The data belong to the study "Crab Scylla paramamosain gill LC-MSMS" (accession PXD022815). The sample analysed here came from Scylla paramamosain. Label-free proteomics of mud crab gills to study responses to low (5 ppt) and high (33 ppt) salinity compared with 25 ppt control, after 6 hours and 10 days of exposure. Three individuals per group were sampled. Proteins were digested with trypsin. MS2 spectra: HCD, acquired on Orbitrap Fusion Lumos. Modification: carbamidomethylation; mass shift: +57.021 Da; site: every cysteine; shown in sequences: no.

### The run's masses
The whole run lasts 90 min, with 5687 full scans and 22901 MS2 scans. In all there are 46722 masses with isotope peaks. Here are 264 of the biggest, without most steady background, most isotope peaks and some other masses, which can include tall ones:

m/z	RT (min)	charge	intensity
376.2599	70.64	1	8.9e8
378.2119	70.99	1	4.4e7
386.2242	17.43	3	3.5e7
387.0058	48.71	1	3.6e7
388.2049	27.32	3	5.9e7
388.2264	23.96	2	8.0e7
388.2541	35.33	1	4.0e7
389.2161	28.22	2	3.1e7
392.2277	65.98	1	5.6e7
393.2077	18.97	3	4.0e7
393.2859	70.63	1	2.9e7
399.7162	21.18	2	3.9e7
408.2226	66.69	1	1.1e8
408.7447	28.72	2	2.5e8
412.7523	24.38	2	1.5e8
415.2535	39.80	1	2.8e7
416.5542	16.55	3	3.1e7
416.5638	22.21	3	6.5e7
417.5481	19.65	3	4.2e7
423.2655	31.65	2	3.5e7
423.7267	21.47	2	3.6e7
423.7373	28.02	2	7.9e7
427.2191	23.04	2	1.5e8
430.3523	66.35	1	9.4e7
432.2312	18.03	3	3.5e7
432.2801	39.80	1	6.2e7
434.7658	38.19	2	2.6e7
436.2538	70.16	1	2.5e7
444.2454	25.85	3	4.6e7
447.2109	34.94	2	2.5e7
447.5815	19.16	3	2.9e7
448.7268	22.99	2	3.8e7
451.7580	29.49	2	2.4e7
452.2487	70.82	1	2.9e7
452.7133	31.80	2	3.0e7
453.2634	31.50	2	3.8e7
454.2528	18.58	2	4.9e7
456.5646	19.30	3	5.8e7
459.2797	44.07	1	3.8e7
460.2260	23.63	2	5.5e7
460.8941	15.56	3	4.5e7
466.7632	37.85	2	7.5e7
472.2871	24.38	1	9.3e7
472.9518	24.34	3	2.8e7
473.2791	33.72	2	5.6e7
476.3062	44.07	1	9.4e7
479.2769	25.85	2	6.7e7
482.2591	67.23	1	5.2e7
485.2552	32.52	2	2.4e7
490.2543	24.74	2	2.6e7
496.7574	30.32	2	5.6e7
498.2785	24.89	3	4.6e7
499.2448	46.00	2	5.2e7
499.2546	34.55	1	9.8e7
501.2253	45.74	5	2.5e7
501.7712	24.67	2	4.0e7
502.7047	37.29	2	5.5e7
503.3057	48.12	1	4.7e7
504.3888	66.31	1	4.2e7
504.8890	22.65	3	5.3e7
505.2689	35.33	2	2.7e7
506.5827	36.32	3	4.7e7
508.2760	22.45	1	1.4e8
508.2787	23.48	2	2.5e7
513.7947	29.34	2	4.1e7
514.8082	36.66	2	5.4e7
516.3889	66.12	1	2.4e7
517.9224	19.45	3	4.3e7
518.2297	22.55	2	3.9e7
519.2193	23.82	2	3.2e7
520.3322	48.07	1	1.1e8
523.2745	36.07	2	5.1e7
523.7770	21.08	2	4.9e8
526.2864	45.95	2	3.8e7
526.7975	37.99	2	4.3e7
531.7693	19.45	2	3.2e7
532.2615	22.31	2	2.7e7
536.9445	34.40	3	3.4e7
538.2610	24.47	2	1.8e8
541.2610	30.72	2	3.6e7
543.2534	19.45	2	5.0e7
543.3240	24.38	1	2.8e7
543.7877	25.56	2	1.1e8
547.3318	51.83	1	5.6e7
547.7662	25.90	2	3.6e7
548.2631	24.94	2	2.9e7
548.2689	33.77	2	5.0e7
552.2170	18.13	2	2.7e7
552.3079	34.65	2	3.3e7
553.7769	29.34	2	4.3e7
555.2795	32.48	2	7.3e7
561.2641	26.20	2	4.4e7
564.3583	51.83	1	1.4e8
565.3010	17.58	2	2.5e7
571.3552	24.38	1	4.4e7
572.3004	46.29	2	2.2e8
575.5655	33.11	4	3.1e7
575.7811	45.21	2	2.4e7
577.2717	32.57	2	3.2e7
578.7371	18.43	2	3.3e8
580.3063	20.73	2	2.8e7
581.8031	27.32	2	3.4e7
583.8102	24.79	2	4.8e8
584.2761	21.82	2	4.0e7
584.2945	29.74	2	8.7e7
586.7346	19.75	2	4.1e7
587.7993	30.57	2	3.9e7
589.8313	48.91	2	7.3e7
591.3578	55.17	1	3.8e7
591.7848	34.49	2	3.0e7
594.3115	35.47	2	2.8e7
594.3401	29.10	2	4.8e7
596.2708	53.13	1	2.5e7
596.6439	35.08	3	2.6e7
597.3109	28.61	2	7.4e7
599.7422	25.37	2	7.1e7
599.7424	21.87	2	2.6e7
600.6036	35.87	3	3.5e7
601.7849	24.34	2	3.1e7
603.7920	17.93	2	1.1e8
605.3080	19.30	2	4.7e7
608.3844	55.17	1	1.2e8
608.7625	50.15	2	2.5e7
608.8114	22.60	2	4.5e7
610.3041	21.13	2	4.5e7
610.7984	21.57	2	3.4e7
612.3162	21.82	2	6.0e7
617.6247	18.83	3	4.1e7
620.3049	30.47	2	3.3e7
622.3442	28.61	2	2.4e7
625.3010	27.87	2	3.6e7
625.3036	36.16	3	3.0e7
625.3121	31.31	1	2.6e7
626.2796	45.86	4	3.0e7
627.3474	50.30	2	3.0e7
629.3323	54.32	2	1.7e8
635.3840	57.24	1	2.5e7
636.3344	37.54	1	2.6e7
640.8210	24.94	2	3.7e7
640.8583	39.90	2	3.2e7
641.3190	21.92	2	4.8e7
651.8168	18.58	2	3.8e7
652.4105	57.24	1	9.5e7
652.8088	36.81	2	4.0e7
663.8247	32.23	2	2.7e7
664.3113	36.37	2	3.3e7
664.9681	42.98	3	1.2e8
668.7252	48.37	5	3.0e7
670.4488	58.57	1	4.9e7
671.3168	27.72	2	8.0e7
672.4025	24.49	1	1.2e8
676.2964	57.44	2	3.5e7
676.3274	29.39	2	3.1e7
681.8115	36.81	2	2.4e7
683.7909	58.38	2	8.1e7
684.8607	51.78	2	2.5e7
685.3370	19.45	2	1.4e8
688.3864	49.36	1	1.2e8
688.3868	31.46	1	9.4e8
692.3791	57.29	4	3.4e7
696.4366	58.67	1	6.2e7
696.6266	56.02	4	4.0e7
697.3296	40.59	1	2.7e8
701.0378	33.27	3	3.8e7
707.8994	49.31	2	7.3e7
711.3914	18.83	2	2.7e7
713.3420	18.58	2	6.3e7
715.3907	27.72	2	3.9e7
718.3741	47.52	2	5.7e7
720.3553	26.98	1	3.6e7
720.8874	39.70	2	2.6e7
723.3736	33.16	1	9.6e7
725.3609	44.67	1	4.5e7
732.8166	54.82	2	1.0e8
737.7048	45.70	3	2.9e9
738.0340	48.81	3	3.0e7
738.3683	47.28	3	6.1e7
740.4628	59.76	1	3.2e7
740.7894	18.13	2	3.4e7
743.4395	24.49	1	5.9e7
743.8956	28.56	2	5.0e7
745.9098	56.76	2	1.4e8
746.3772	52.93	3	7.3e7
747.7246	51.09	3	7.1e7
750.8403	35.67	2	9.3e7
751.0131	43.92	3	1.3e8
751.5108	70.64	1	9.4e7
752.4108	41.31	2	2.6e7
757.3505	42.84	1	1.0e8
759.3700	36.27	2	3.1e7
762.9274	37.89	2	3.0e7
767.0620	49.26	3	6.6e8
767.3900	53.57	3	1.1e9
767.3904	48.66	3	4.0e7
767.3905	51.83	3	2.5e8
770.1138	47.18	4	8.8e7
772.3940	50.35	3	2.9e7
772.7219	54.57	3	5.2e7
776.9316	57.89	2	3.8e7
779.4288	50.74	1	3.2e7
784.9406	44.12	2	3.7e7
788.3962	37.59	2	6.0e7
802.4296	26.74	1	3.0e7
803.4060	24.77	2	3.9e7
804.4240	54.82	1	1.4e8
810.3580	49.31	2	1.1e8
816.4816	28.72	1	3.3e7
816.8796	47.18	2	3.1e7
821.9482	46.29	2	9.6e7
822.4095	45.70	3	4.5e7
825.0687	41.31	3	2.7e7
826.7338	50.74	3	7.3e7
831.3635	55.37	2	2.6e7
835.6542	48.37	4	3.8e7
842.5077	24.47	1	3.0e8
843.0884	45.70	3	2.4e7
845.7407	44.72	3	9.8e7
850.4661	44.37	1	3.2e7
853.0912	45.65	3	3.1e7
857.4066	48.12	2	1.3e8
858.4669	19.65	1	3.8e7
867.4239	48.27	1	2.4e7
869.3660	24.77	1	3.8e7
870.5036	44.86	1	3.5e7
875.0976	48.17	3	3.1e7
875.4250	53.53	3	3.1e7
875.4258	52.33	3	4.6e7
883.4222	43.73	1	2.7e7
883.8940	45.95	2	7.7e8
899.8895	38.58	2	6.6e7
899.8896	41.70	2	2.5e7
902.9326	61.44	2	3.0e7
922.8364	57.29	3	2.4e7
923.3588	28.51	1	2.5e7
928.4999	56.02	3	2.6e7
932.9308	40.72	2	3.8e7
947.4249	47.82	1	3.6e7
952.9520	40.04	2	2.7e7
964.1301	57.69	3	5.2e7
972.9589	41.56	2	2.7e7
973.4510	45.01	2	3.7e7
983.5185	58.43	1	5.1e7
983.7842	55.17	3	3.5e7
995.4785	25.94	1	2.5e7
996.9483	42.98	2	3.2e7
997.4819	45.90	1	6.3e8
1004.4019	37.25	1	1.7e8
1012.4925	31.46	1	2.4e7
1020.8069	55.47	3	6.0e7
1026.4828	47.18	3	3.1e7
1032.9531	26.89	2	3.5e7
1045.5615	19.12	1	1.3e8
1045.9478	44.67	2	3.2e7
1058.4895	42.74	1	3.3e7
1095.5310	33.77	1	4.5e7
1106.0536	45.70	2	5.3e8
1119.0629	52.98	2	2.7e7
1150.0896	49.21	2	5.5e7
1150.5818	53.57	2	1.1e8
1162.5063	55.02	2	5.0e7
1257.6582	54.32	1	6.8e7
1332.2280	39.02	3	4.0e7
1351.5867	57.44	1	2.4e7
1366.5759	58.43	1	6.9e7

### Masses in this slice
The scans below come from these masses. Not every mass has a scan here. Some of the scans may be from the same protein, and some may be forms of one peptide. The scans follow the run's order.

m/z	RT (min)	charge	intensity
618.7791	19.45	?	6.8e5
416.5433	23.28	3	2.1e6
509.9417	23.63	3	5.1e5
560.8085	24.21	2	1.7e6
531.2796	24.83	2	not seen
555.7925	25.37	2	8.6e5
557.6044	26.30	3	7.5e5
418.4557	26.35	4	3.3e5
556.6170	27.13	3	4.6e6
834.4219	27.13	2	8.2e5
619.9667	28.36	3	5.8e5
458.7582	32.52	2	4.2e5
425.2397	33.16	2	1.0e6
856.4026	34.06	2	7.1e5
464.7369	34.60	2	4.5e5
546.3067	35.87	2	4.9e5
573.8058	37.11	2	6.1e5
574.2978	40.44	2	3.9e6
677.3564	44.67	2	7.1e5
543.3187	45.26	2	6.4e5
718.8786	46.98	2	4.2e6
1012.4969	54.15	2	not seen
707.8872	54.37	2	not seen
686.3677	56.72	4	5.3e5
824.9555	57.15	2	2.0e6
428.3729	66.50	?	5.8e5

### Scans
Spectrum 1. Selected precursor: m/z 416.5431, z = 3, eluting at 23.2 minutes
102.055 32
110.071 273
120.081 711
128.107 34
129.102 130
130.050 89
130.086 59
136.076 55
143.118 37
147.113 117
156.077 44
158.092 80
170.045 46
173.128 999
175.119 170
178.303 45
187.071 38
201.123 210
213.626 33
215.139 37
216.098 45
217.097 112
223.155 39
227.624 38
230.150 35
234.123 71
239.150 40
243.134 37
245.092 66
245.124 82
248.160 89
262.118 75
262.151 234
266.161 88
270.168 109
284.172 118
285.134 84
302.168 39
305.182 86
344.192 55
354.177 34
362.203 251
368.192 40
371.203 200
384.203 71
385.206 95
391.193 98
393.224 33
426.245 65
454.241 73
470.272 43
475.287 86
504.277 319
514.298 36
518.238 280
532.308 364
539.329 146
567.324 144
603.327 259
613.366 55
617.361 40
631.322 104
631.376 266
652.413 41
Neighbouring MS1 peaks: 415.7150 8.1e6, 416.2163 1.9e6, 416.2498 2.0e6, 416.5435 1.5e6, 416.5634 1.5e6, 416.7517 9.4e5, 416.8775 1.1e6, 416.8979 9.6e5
Fragment annotation: no ion series assigned
Candidates: no reliable match
Several fragments fit a peptide of similar m/z: VRDM(ox)LILESR/3 at m/z 416.56, with 175.12 = y1; 262.15 = y2; 371.20 = b3; 391.19 = y3; 504.28 = y4; 518.24 = b4; 617.36 = y5; 631.32 = b5

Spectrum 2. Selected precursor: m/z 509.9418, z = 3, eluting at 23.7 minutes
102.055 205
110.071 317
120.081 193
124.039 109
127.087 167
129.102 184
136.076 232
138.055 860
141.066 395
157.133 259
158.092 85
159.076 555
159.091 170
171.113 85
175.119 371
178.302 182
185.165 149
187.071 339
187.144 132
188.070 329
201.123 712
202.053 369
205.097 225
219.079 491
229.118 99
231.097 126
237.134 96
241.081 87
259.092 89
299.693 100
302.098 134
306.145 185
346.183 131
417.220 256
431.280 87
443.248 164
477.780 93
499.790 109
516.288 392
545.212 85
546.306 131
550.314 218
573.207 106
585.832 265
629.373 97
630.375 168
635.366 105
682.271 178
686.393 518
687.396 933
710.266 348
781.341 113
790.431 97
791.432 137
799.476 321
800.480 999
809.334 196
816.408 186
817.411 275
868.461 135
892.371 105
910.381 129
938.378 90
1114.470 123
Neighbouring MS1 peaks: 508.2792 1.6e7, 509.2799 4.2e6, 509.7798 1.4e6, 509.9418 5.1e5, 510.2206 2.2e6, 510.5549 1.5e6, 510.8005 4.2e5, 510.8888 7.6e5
Fragment annotation: 175.12 = y1 +R; 299.69 = y5(2+); 443.25 = y8(2+) +TGE; 499.79 = y9(2+) +I; 550.31 = y10(2+) +T; 585.83 = y11(2+) +A; 635.37 = y12(2+) +V; 259.09 = b2 +EE; 158.09 = y1-NH3; 868.46 = y8-NH3; 241.08 = b2-H2O; 102.06 = a1; 231.10 = a2
Candidates:
  EEVATITGEGRPLR | probable

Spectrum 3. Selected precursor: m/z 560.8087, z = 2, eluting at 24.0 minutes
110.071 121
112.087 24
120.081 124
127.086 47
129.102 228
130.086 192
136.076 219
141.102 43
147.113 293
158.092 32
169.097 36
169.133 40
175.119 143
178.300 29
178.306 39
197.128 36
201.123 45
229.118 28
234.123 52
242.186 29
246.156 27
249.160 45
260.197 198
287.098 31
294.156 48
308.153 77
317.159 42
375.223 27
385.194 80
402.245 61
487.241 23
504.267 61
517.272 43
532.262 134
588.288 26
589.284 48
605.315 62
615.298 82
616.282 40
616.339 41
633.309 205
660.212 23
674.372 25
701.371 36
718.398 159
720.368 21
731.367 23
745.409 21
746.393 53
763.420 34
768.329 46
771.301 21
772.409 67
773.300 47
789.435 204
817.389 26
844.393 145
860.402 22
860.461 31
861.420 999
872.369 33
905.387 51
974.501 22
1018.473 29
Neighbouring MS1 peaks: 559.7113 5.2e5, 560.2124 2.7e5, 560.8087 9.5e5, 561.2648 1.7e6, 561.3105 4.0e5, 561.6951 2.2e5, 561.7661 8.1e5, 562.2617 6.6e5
Fragment annotation: 147.11 = y1 +K; 260.20 = y2 +I; 375.22 = y3 +D; 385.19 = b4; 532.26 = b5 +F; 633.31 = b6 +T; 317.16 = b6(2+); 746.39 = b7 +I; 861.42 = b8 +D; 974.50 = b9 +I; 129.10 = y1-H2O; 130.09 = y1-NH3; 242.19 = y2-H2O; 615.30 = b6-H2O; 616.28 = b6-NH3; 308.15 = b6-H2O(2+); 844.39 = b8-NH3; 504.27 = a5; 605.32 = a6; 718.40 = a7; 201.12 = int(ID-CO); 229.12 = int(ID); 112.09 = imm(R-NH3); 120.08 = imm(F)
Candidates:
  RGGNFTIDIK | secure
Probably mixed in: NFEDVDGVAR/2 at m/z 561.26, with 175.12 = y1; 246.16 = y2; 402.25 = y4; 517.27 = y5; 616.34 = y6; 731.37 = y7

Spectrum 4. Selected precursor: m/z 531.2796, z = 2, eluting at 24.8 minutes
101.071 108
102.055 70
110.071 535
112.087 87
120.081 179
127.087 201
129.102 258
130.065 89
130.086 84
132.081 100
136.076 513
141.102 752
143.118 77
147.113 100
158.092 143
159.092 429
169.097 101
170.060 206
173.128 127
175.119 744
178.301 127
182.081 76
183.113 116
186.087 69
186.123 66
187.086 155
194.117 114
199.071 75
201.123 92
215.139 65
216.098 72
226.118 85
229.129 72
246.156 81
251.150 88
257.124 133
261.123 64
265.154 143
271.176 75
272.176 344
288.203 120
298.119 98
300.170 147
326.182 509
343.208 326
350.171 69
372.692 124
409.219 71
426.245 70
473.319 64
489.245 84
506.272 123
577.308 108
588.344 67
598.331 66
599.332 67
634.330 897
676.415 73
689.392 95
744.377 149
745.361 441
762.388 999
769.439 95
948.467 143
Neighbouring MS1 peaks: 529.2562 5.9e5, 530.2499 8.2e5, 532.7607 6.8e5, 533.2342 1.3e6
Fragment annotation: 175.12 = y1 +R; 246.16 = y2 +A; 343.21 = y3 +P; 506.27 = y4 +Y; 577.31 = y5 +A; 634.33 = y6 +G; 762.39 = y7 +Q; 948.47 = y8 +W; 300.17 = b2 +IW; 158.09 = y1-NH3; 229.13 = y2-NH3; 326.18 = y3-NH3; 489.25 = y4-NH3; 745.36 = y7-NH3; 272.18 = a2; 141.10 = int(PA-CO); 169.10 = int(PA); 186.09 = int(QG); 257.12 = int(QGA); 261.12 = int(YP); 101.07 = imm(Q); 112.09 = imm(R-NH3); 136.08 = imm(Y); 159.09 = imm(W)
Candidates:
  IWQGAYPAR | secure

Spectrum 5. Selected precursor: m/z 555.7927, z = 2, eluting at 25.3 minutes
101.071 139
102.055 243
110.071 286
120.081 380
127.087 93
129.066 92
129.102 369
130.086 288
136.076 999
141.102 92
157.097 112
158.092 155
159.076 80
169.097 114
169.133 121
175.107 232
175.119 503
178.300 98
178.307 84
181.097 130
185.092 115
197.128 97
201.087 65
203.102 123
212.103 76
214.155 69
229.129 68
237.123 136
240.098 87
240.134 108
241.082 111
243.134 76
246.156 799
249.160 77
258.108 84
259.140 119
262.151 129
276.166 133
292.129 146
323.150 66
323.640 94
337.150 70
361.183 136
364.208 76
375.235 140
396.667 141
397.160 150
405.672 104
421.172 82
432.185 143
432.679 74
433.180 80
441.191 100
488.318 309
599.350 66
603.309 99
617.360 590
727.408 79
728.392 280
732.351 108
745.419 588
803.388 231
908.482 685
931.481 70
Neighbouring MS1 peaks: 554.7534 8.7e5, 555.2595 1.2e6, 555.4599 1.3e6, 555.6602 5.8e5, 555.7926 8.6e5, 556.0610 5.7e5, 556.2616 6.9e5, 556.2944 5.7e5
Fragment annotation: 175.12 = y1 +R; 276.17 = y2 +T; 375.24 = y3 +V; 488.32 = y4 +L; 617.36 = y5 +E; 745.42 = y6 +Q; 908.48 = y7 +Y; 203.10 = b2 +TT; 158.09 = y1-NH3; 259.14 = y2-NH3; 599.35 = y5-H2O; 727.41 = y6-H2O; 728.39 = y6-NH3; 364.21 = y6-H2O(2+); 185.09 = b2-H2O; 175.11 = a2; 240.10 = int(QE-H2O); 243.13 = int(EL); 258.11 = int(QE); 292.13 = int(YQ); 421.17 = int(YQE); 101.07 = imm(Q); 102.06 = imm(E); 136.08 = imm(Y)
Candidates:
  TTYQELVTR | secure

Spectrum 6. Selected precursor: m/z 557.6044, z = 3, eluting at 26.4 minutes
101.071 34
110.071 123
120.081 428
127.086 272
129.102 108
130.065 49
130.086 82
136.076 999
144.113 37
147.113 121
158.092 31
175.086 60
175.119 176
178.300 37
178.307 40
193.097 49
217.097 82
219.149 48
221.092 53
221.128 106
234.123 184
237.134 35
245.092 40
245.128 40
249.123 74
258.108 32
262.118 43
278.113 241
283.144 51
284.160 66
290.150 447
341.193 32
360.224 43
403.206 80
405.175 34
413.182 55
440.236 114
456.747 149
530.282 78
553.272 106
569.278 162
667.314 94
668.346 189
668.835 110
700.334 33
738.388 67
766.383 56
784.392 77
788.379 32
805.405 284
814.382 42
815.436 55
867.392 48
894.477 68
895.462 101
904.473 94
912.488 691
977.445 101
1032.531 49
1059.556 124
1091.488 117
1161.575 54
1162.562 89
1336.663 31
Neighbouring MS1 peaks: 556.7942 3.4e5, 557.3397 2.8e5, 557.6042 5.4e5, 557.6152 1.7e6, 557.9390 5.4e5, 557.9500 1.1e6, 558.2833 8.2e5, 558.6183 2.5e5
Fragment annotation: 175.12 = y1 +R; 440.24 = y4 +GAH; 569.28 = y5 +E; 668.35 = y6 +V; 805.41 = y7 +H; 403.21 = y7(2+); 904.47 = y8 +V; 1032.53 = y9 +Q; 1161.58 = y10 +E; 262.12 = b2 +NF; 158.09 = y1-NH3; 788.38 = y7-NH3; 245.09 = b2-NH3; 234.12 = a2; 258.11 = int(EGA); 405.18 = int(FEQ); 101.07 = imm(Q); 110.07 = imm(H); 120.08 = imm(F)
Candidates:
  NFTFEQVHVEGAHR | secure

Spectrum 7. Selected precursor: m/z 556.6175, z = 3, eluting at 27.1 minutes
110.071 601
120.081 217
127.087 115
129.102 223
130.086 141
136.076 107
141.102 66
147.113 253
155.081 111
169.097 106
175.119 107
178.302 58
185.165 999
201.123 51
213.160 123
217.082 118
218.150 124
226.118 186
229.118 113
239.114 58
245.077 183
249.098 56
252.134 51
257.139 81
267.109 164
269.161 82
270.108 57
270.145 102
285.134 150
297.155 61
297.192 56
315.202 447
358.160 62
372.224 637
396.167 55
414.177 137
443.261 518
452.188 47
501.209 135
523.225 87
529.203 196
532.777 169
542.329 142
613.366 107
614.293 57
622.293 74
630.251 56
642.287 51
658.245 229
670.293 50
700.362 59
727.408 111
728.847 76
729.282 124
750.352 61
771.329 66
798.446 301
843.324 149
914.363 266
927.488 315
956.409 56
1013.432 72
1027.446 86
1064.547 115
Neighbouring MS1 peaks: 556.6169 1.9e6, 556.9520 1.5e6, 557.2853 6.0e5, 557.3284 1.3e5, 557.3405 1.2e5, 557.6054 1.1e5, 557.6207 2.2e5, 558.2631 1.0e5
Fragment annotation: 147.11 = y1 +K; 218.15 = y2 +A; 315.20 = y3 +P; 372.22 = y4 +G; 443.26 = y5 +A; 542.33 = y6 +V; 613.37 = y7 +A; 727.41 = y8 +N; 798.45 = y9 +A; 927.49 = y10 +E; 1064.55 = y11 +H; 532.78 = y11(2+); 213.16 = b2 +VI; 129.10 = y1-H2O; 130.09 = y1-NH3; 201.12 = y2-NH3; 297.19 = y3-H2O; 185.17 = a2; 127.09 = int(GP-CO); 141.10 = int(PA-CO); 155.08 = int(GP); 169.10 = int(PA); 217.08 = int(DE-CO); 226.12 = int(AGP); 229.12 = int(ID); 239.11 = int(HE-CO); 245.08 = int(DE); 249.10 = int(HE-H2O); 257.14 = int(FH-CO); 267.11 = int(HE); 285.13 = int(FH); 297.16 = int(AGPA); 358.16 = int(IDE); 396.17 = int(EFH-H2O); 414.18 = int(EFH); 452.19 = int(HEAN); 529.20 = int(DEFH); 110.07 = imm(H); 120.08 = imm(F)
Candidates:
  VIDEFHEANAVAGPAK | secure

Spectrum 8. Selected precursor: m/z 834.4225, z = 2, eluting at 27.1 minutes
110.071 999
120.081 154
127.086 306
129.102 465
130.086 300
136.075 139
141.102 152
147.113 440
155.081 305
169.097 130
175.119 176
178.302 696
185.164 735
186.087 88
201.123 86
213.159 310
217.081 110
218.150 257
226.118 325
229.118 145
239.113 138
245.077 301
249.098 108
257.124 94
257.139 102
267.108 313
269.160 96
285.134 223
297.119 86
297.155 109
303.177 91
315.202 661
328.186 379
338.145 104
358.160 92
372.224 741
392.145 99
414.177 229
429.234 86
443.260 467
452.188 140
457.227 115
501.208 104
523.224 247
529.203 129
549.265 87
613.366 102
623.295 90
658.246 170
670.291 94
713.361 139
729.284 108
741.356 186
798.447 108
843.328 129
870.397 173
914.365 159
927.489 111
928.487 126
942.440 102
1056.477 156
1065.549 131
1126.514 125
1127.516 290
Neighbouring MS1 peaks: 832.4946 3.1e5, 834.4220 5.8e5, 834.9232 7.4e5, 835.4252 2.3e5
The same neutral mass as scan 7, in a different charge state and at about the same time. The peaks in common include scan 7's y1, y2, y3, y4, y5, y7, y9 and y10.
Fragment annotation: 147.11 = y1 +K; 218.15 = y2 +A; 315.20 = y3 +P; 372.22 = y4 +G; 443.26 = y5 +A; 613.37 = y7 +AV; 798.45 = y9 +AN; 927.49 = y10 +E; 213.16 = b2 +VI; 328.19 = b3 +D; 457.23 = b4 +E; 741.36 = b6 +FH; 870.40 = b7 +E; 1126.51 = b10 +ANA; 129.10 = y1-H2O; 130.09 = y1-NH3; 201.12 = y2-NH3; 185.16 = a2; 429.23 = a4; 713.36 = a6; 127.09 = int(GP-CO); 141.10 = int(PA-CO); 155.08 = int(GP); 169.10 = int(PA); 186.09 = int(AN); 217.08 = int(DE-CO); 226.12 = int(AGP); 229.12 = int(ID); 239.11 = int(HE-CO); 245.08 = int(DE); 249.10 = int(HE-H2O); 257.12 = int(ANA); 257.14 = int(FH-CO); 267.11 = int(HE); 285.13 = int(FH); 297.16 = int(AGPA); 338.15 = int(HEA); 358.16 = int(IDE); 392.15 = int(DEF); 414.18 = int(EFH); 452.19 = int(HEAN); 529.20 = int(DEFH); 110.07 = imm(H); 120.08 = imm(F); 928.49 = y10 13C
Candidates:
  VIDEFHEANAVAGPAK | secure

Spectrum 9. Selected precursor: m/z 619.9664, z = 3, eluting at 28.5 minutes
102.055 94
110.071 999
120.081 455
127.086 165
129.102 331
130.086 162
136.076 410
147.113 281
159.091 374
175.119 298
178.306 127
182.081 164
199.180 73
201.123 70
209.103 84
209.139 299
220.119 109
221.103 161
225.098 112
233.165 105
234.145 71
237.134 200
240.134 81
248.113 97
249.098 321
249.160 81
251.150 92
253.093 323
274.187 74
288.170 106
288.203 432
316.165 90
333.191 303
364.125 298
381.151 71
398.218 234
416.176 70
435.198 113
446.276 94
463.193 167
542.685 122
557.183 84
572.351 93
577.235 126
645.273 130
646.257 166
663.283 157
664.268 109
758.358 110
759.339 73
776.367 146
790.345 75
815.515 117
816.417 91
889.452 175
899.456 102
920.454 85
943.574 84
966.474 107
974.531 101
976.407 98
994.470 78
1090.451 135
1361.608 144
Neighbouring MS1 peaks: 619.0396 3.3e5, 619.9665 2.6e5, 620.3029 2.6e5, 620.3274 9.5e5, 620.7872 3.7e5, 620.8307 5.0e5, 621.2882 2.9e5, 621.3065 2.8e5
Fragment annotation: 182.08 = y1 +Y; 790.35 = y6; 976.41 = y8 +AD; 1090.45 = y9 +N; 1361.61 = y12 +SAL; 398.22 = b3 +FLH; 233.17 = a2; 102.06 = imm(E); 110.07 = imm(H); 120.08 = imm(F); 136.08 = imm(Y)
Candidates:
  FLHVSALNADREHEGY | probable

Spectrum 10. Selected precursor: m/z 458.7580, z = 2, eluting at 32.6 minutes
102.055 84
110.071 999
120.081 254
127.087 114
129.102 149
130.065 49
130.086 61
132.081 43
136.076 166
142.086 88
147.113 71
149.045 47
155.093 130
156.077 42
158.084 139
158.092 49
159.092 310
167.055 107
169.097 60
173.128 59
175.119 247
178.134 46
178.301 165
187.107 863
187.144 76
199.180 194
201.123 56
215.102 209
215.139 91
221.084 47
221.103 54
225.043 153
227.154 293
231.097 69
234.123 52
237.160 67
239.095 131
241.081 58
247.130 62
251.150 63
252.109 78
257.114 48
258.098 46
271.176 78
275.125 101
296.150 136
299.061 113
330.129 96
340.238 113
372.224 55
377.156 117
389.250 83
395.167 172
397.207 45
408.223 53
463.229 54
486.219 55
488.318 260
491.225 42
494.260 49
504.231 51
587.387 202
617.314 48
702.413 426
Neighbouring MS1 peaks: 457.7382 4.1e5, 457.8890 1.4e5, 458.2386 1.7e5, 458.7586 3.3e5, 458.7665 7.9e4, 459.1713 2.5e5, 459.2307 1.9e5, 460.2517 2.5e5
Fragment annotation: 175.12 = y1 +R; 389.25 = y3 +TI; 488.32 = y4 +V; 587.39 = y5 +V; 702.41 = y6 +D; 215.10 = b2 +DV; 330.13 = b3 +D; 158.09 = y1-NH3; 271.18 = y2-NH3; 372.22 = y3-NH3; 187.11 = a2
Candidates:
  DVDVVTIR | secure

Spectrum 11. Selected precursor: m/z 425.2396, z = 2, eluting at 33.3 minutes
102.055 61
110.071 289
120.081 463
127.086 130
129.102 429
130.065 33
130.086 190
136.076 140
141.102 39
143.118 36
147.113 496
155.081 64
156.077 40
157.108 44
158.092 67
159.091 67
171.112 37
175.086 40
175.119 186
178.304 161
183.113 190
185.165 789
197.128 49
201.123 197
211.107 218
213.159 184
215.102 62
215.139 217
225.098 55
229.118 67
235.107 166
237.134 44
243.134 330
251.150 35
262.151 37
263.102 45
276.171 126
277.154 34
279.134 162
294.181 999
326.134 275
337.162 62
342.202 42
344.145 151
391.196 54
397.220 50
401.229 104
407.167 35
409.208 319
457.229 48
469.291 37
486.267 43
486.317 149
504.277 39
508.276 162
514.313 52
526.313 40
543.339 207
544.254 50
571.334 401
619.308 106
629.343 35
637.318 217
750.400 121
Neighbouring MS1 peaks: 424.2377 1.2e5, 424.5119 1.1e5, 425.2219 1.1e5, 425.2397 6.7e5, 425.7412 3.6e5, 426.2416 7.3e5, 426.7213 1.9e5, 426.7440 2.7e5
Fragment annotation: 147.11 = y1 +K; 294.18 = y2 +F; 409.21 = y3 +D; 508.28 = y4 +V; 637.32 = y5 +E; 750.40 = y6 +L; 213.16 = b2 +VL; 342.20 = b3 +E; 129.10 = y1-H2O; 130.09 = y1-NH3; 276.17 = y2-H2O; 277.15 = y2-NH3; 391.20 = y3-H2O; 619.31 = y5-H2O; 185.17 = a2; 201.12 = int(EV-CO); 211.11 = int(EV-H2O); 215.10 = int(VD); 215.14 = int(LE-CO); 229.12 = int(EV); 235.11 = int(DF-CO); 243.13 = int(LE); 263.10 = int(DF); 326.13 = int(EVD-H2O); 344.15 = int(EVD); 457.23 = int(LEVD); 102.06 = imm(E); 120.08 = imm(F)
Candidates:
  VLEVDFK | secure

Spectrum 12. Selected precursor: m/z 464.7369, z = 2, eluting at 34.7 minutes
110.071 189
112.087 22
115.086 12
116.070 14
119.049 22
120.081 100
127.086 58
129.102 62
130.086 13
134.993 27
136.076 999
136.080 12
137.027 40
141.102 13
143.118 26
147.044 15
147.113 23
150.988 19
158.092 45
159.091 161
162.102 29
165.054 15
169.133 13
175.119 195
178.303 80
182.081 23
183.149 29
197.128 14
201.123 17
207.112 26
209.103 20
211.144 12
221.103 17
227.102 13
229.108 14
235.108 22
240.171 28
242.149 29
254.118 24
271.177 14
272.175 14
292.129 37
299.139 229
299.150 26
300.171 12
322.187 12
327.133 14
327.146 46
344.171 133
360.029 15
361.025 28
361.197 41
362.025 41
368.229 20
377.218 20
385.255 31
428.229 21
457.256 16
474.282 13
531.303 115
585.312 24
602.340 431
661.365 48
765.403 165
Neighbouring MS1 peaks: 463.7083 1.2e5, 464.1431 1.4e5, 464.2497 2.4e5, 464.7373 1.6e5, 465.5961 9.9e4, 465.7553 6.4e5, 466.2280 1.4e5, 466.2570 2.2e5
Fragment annotation: 175.12 = y1 +R; 361.20 = y2 +W; 474.28 = y3 +L; 531.30 = y4 +G; 602.34 = y5 +A; 765.40 = y6 +Y; 327.13 = b2 +YY; 158.09 = y1-NH3; 344.17 = y2-NH3; 457.26 = y3-NH3; 585.31 = y5-NH3; 299.14 = a2; 207.11 = int(YA-CO); 235.11 = int(YA); 242.15 = int(AGL); 272.18 = int(LW-CO); 292.13 = int(YAG); 300.17 = int(LW); 428.23 = int(AGLW); 112.09 = imm(R-NH3); 136.08 = imm(Y); 159.09 = imm(W)
Candidates:
  YYAGLWR | secure

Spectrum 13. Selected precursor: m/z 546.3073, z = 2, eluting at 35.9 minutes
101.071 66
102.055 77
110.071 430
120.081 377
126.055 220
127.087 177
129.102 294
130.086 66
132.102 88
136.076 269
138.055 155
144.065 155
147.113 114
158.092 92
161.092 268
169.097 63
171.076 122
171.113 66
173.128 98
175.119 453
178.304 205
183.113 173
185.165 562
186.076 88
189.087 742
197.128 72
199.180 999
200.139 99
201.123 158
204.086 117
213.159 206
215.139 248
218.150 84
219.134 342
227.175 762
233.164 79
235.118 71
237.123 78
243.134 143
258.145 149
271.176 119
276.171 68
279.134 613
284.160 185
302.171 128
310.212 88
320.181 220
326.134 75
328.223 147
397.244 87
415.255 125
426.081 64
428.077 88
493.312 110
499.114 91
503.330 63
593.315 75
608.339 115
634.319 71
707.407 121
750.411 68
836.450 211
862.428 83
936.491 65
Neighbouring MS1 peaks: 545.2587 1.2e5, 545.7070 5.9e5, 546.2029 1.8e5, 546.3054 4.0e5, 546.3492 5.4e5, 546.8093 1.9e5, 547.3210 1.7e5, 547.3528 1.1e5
Fragment annotation: no ion series assigned
Candidates: unknown

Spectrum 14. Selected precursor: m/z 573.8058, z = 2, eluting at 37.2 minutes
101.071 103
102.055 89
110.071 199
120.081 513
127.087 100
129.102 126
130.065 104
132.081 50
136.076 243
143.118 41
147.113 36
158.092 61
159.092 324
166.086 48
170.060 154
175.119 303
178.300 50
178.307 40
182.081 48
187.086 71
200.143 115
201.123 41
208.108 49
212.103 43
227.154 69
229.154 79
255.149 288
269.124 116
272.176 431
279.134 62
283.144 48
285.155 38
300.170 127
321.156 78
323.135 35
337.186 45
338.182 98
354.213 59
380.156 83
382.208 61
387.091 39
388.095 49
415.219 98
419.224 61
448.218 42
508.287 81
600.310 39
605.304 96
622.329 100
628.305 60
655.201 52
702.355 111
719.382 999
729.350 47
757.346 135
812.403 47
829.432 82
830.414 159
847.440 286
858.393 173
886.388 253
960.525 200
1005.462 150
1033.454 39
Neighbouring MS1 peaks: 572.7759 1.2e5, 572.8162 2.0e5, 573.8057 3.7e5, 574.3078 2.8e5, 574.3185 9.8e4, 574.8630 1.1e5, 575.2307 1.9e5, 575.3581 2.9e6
Fragment annotation: 175.12 = y1 +R; 338.18 = y2 +Y; 508.29 = y4 +GL; 622.33 = y5 +N; 719.38 = y6 +P; 847.44 = y7 +Q; 960.53 = y8 +L; 300.17 = b2 +WL; 158.09 = y1-NH3; 321.16 = y2-NH3; 605.30 = y5-NH3; 702.36 = y6-NH3; 830.41 = y7-NH3; 272.18 = a2; 212.10 = int(PN); 269.12 = int(PNG); 285.16 = int(NGL); 382.21 = int(PNGL); 448.22 = int(NGLY); 101.07 = imm(Q); 136.08 = imm(Y); 159.09 = imm(W)
Candidates:
  WLQPNGLYR | secure

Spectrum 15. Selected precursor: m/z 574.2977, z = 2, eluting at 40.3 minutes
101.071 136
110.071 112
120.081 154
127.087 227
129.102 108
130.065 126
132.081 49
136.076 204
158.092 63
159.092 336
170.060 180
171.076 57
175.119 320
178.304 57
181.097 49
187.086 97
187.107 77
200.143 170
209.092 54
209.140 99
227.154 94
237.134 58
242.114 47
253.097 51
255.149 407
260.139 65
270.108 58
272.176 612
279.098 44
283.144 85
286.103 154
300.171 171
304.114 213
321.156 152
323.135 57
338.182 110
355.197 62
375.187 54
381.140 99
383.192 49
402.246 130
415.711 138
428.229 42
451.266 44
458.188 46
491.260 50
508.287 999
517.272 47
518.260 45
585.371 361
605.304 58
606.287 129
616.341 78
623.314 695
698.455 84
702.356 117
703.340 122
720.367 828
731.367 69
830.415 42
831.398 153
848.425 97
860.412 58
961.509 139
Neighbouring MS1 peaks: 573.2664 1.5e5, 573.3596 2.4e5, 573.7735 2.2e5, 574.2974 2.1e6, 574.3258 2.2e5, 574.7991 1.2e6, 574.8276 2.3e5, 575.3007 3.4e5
Compared with scan 14, this peptide measures about 0.98 Da heavier. The peaks in common include scan 14's b2, y1, y2 and y4. Moved by the same mass: that scan's y5 to 623.31, y6 to 720.37, y7 to 848.43, y8 to 961.51.
Fragment annotation: 175.12 = y1 +R; 338.18 = y2 +Y; 451.27 = y3 +L; 508.29 = y4 +G; 623.31 = y5 +N(deam); 720.37 = y6 +P; 848.43 = y7 +Q; 961.51 = y8 +L; 300.17 = b2 +WL; 428.23 = b3 +Q; 158.09 = y1-NH3; 321.16 = y2-NH3; 491.26 = y4-NH3; 606.29 = y5-NH3; 703.34 = y6-NH3; 831.40 = y7-NH3; 272.18 = a2; 270.11 = int(PN(deam)G); 383.19 = int(PN(deam)GL); 101.07 = imm(Q); 136.08 = imm(Y); 159.09 = imm(W)
Candidates:
  WLQPN(deam)GLYR | secure

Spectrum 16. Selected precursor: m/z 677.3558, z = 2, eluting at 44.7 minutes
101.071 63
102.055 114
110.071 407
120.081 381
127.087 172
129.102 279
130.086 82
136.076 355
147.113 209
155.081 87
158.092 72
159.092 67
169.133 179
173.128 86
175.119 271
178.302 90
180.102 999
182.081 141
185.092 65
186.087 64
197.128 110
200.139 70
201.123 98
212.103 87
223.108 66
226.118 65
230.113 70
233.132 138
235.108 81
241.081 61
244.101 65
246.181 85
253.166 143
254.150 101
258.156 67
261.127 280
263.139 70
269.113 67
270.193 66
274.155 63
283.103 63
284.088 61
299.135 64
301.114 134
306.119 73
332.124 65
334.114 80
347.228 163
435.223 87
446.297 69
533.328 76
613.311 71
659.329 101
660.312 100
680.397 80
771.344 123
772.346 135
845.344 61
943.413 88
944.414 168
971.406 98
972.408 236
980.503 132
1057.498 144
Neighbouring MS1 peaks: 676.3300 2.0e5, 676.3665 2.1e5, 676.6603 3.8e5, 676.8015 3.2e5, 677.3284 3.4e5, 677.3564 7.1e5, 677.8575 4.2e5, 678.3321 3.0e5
Fragment annotation: 147.11 = y1 +K; 246.18 = y2 +V; 347.23 = y3 +T; 446.30 = y4 +V; 533.33 = y5 +S; 680.40 = y6 +F; 980.50 = y9 +GQD; 261.13 = b2 +IM(ox); 129.10 = y1-H2O; 130.09 = y1-NH3; 197.13 = b2-CH4SO; 233.13 = a2; 101.07 = imm(Q); 120.08 = imm(F)
Candidates:
  IM(ox)IGQDFSVTVK | secure

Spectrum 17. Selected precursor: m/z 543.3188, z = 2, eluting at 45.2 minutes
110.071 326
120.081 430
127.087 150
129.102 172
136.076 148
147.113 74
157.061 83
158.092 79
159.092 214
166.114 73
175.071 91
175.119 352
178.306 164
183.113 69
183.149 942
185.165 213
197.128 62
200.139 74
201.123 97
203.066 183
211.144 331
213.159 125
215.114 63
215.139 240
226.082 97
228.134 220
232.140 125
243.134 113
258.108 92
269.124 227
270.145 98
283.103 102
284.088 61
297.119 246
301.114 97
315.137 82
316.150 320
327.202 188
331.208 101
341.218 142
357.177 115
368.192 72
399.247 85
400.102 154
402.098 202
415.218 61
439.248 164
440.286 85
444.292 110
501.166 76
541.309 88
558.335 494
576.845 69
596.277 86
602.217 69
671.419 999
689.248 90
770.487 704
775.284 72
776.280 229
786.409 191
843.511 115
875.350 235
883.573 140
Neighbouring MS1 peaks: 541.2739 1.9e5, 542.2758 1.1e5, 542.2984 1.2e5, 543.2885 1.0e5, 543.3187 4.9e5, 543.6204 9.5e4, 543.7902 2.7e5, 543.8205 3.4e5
Fragment annotation: 175.12 = y1 +R; 232.14 = y2 +G; 331.21 = y3 +V; 444.29 = y4 +L; 558.34 = y5 +N; 671.42 = y6 +I; 770.49 = y7 +V; 883.57 = y8 +I; 203.07 = b2 +SD; 316.15 = b3 +I; 415.22 = b4 +V; 158.09 = y1-NH3; 215.11 = y2-NH3; 541.31 = y5-NH3; 175.07 = a2; 327.20 = int(VIN); 341.22 = int(INL); 440.29 = int(IVIN)
Candidates:
  SDIVINLVGR | secure

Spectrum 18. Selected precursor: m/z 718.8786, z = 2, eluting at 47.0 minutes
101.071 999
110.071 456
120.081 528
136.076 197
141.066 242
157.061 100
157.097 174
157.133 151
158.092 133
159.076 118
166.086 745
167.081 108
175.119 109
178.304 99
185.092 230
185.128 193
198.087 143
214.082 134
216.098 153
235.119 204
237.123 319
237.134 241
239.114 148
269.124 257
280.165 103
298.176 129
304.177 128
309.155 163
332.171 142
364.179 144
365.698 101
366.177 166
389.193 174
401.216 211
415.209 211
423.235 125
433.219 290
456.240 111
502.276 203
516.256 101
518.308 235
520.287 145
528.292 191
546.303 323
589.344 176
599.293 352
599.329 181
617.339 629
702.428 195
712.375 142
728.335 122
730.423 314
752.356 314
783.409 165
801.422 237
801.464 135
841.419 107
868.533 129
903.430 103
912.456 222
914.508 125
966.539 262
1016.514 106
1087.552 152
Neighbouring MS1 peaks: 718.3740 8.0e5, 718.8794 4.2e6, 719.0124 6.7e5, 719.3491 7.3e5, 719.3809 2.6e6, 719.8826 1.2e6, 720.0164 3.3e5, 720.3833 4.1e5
Fragment annotation: 166.09 = y1 +F; 237.12 = y2 +A; 966.54 = y9; 159.08 = b2 +AS; 903.43 = b9; 1016.51 = b10 +I; 1087.55 = b11 +A; 141.07 = b2-H2O; 269.12 = b3-H2O; 366.18 = b4-H2O; 332.17 = int(PPH); 423.24 = int(HTIA); 433.22 = int(PPHT); 516.26 = int(PSPPH); 520.29 = int(PHTIA); 546.30 = int(PPHTI); 617.34 = int(PPHTIA); 101.07 = imm(Q); 110.07 = imm(H); 120.08 = imm(F)
Candidates:
  ASQPSPPHTIALAF | secure

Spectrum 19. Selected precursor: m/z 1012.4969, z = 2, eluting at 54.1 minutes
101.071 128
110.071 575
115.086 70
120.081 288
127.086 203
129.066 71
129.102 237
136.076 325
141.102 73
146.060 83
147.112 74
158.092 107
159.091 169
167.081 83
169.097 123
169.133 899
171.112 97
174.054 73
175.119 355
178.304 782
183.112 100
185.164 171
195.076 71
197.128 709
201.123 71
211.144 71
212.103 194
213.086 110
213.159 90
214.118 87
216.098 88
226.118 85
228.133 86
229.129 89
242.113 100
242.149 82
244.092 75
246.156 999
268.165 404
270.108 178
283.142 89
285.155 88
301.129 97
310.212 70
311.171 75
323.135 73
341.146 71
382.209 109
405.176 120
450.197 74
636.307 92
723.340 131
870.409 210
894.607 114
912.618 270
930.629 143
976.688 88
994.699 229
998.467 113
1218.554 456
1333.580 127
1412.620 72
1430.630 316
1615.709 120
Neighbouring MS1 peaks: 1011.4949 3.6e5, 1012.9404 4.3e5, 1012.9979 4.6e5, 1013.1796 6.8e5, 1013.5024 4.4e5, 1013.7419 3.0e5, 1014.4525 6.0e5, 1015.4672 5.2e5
Fragment annotation: 175.12 = y1 +R; 246.16 = y2 +A; 636.31 = y6; 723.34 = y7 +S; 870.41 = y8 +F; 998.47 = y9 +Q; 1218.55 = y11 +GY; 1333.58 = y12 +D; 1430.63 = y13 +P; 1615.71 = y15 +AN; 213.16 = b2 +LV; 310.21 = b3 +P; 158.09 = y1-NH3; 229.13 = y2-NH3; 1412.62 = y13-H2O; 185.16 = a2; 244.09 = int(AGD); 268.17 = int(PVA); 270.11 = int(PDG); 283.14 = int(ANP); 285.16 = int(VAN); 382.21 = int(PVAN); 101.07 = imm(Q); 120.08 = imm(F); 136.08 = imm(Y)
Candidates:
  LVPVANPDGYQFSFAGDAR | secure

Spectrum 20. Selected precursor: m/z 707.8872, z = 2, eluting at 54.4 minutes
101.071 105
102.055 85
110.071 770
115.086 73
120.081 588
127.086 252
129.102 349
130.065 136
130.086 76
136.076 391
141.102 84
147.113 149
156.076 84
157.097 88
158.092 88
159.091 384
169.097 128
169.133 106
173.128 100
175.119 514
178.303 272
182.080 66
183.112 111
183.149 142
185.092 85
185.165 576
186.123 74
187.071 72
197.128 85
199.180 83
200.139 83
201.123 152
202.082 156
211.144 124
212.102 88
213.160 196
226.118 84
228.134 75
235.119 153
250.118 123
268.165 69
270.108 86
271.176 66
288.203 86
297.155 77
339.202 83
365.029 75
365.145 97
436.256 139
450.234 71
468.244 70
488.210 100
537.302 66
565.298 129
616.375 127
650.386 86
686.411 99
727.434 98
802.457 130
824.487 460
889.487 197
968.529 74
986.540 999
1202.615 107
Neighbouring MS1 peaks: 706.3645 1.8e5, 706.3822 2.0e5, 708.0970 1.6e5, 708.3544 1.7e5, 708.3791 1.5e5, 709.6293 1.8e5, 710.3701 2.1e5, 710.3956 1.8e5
Fragment annotation: 175.12 = y1 +R; 288.20 = y2 +L; 616.38 = y5 +QSI; 802.46 = y6 +W; 889.49 = y7 +S; 986.54 = y8 +P; 1202.62 = y10 +TD; 213.16 = b2 +LV; 158.09 = y1-NH3; 271.18 = y2-NH3; 968.53 = y8-H2O; 185.17 = a2; 101.07 = imm(Q); 159.09 = imm(W)
Candidates:
  LVTDPSWQSILR | secure

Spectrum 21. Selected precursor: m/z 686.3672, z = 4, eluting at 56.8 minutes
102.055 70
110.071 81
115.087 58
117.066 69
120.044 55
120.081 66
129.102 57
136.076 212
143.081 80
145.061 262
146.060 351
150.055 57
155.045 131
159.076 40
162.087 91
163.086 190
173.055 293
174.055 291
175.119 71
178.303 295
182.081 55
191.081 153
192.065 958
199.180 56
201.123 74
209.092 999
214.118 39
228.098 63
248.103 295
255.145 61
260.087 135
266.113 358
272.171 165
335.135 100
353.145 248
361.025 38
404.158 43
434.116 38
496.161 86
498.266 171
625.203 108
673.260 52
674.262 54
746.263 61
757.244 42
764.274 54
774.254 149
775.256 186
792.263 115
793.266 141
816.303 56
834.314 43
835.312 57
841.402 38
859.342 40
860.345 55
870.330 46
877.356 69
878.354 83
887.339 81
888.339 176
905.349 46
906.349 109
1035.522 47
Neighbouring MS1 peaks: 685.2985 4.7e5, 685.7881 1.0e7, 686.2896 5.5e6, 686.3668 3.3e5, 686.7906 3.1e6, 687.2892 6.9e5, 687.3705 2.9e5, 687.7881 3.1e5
Fragment annotation: 175.12 = y1 +R; 272.17 = y2 +P; 498.27 = y4 +PE; 841.40 = y7 +DVE; 1035.52 = b10; 255.15 = y2-NH3; 102.06 = imm(E); 110.07 = imm(H)
Candidates:
  NQGVHALLSDPSLKDLLVDVEPEPR as its M+1 isotope | outside chance

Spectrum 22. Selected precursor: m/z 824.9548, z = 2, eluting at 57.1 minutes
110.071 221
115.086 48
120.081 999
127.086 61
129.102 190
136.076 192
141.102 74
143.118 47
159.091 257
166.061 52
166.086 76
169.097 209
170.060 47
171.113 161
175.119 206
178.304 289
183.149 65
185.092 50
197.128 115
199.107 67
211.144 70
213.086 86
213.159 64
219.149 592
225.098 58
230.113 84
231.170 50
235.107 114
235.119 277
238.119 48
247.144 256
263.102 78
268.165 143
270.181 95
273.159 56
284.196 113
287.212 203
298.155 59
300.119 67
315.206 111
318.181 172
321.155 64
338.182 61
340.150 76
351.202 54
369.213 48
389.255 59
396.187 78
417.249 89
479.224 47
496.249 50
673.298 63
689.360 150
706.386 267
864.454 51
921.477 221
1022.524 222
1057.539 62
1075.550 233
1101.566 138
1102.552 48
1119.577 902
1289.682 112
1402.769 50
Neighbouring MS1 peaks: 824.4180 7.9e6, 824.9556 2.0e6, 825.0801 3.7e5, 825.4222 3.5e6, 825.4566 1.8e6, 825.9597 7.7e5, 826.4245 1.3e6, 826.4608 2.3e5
Fragment annotation: no ion series assigned
Candidates: not identified

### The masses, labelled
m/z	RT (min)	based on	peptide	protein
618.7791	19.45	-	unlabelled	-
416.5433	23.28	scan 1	unlabelled	-
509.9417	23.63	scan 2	EEVATITGEGRPLR	Carboxypeptidase B-like protein (A0A7U1BGD4)
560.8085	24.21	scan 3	RGGNFTIDIK	Transglutaminase-like domain-containing protein (A0AAW0TQQ7)
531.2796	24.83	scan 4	IWQGAYPAR	Transglutaminase-like domain-containing protein (A0AAW0TQQ7)
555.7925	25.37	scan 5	TTYQELVTR	RING-type domain-containing protein (A0AAW0T469)
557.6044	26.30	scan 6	NFTFEQVHVEGAHR	NADH dehydrogenase [ubiquinone] 1 alpha subcomplex subunit 9, mitochondrial (A0AAW0SLR9)
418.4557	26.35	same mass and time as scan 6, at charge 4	NFTFEQVHVEGAHR	NADH dehydrogenase [ubiquinone] 1 alpha subcomplex subunit 9, mitochondrial (A0AAW0SLR9)
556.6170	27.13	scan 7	VIDEFHEANAVAGPAK	Transglutaminase-like domain-containing protein (A0AAW0TQQ7)
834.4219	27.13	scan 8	VIDEFHEANAVAGPAK	Transglutaminase-like domain-containing protein (A0AAW0TQQ7)
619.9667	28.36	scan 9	FLHVSALNADREHEGY	NADH dehydrogenase [ubiquinone] 1 alpha subcomplex subunit 9, mitochondrial (A0AAW0SLR9)
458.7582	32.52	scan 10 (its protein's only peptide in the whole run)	DVDVVTIR	Isocitrate dehydrogenase [NAD] subunit, mitochondrial (A0AAW0T9F0) (rests on one peptide)
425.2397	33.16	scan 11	VLEVDFK	Transglutaminase-like domain-containing protein (A0AAW0TQQ7)
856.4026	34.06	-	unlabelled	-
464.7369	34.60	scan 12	YYAGLWR	NADH dehydrogenase [ubiquinone] 1 alpha subcomplex subunit 9, mitochondrial (A0AAW0SLR9)
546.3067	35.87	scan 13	unlabelled	-
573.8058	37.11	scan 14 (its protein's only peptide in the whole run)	WLQPNGLYR	Uncharacterized protein (A0AAW0V1G0) (rests on one peptide)
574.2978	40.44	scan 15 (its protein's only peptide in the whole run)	WLQPN(deam)GLYR	Uncharacterized protein (A0AAW0V1G0) (rests on one peptide)
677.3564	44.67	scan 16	IM(ox)IGQDFSVTVK	Transglutaminase-like domain-containing protein (A0AAW0TQQ7)
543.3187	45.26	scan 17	SDIVINLVGR	NADH dehydrogenase [ubiquinone] 1 alpha subcomplex subunit 9, mitochondrial (A0AAW0SLR9)
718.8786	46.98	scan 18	ASQPSPPHTIALAF	5-formyltetrahydrofolate cyclo-ligase (A0AAW0U9N3)
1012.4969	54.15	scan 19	LVPVANPDGYQFSFAGDAR	Carboxypeptidase B-like protein (A0A7U1BGD4)
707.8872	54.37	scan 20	LVTDPSWQSILR	Carboxypeptidase B-like protein (A0A7U1BGD4)
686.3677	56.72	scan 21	NQGVHALLSDPSLKDLLVDVEPEPR as its M+1 isotope (only a guess)	RING-type domain-containing protein (A0AAW0T469), if the peptide is right
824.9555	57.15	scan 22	unlabelled	-
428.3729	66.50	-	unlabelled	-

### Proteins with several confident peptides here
- Scans 2, 19 and 20: 3 peptides of Carboxypeptidase B-like protein (A0A7U1BGD4). These scans cover residues 133-146, 186-197 and 203-221 of its 433 residues.
- Scans 3, 4, 7, 8, 11 and 16: 5 peptides of Transglutaminase-like domain-containing protein (O3P69_012822, A0AAW0TQQ7). These scans cover residues 155-177, 204-213, 320-328 and 645-656 of its 846 residues.
- Scans 6, 9, 12 and 17: 4 peptides of NADH dehydrogenase [ubiquinone] 1 alpha subcomplex subunit 9, mitochondrial (O3P69_008447, A0AAW0SLR9). These scans cover residues 125-134, 140-153, 166-181 and 225-231 of its 399 residues.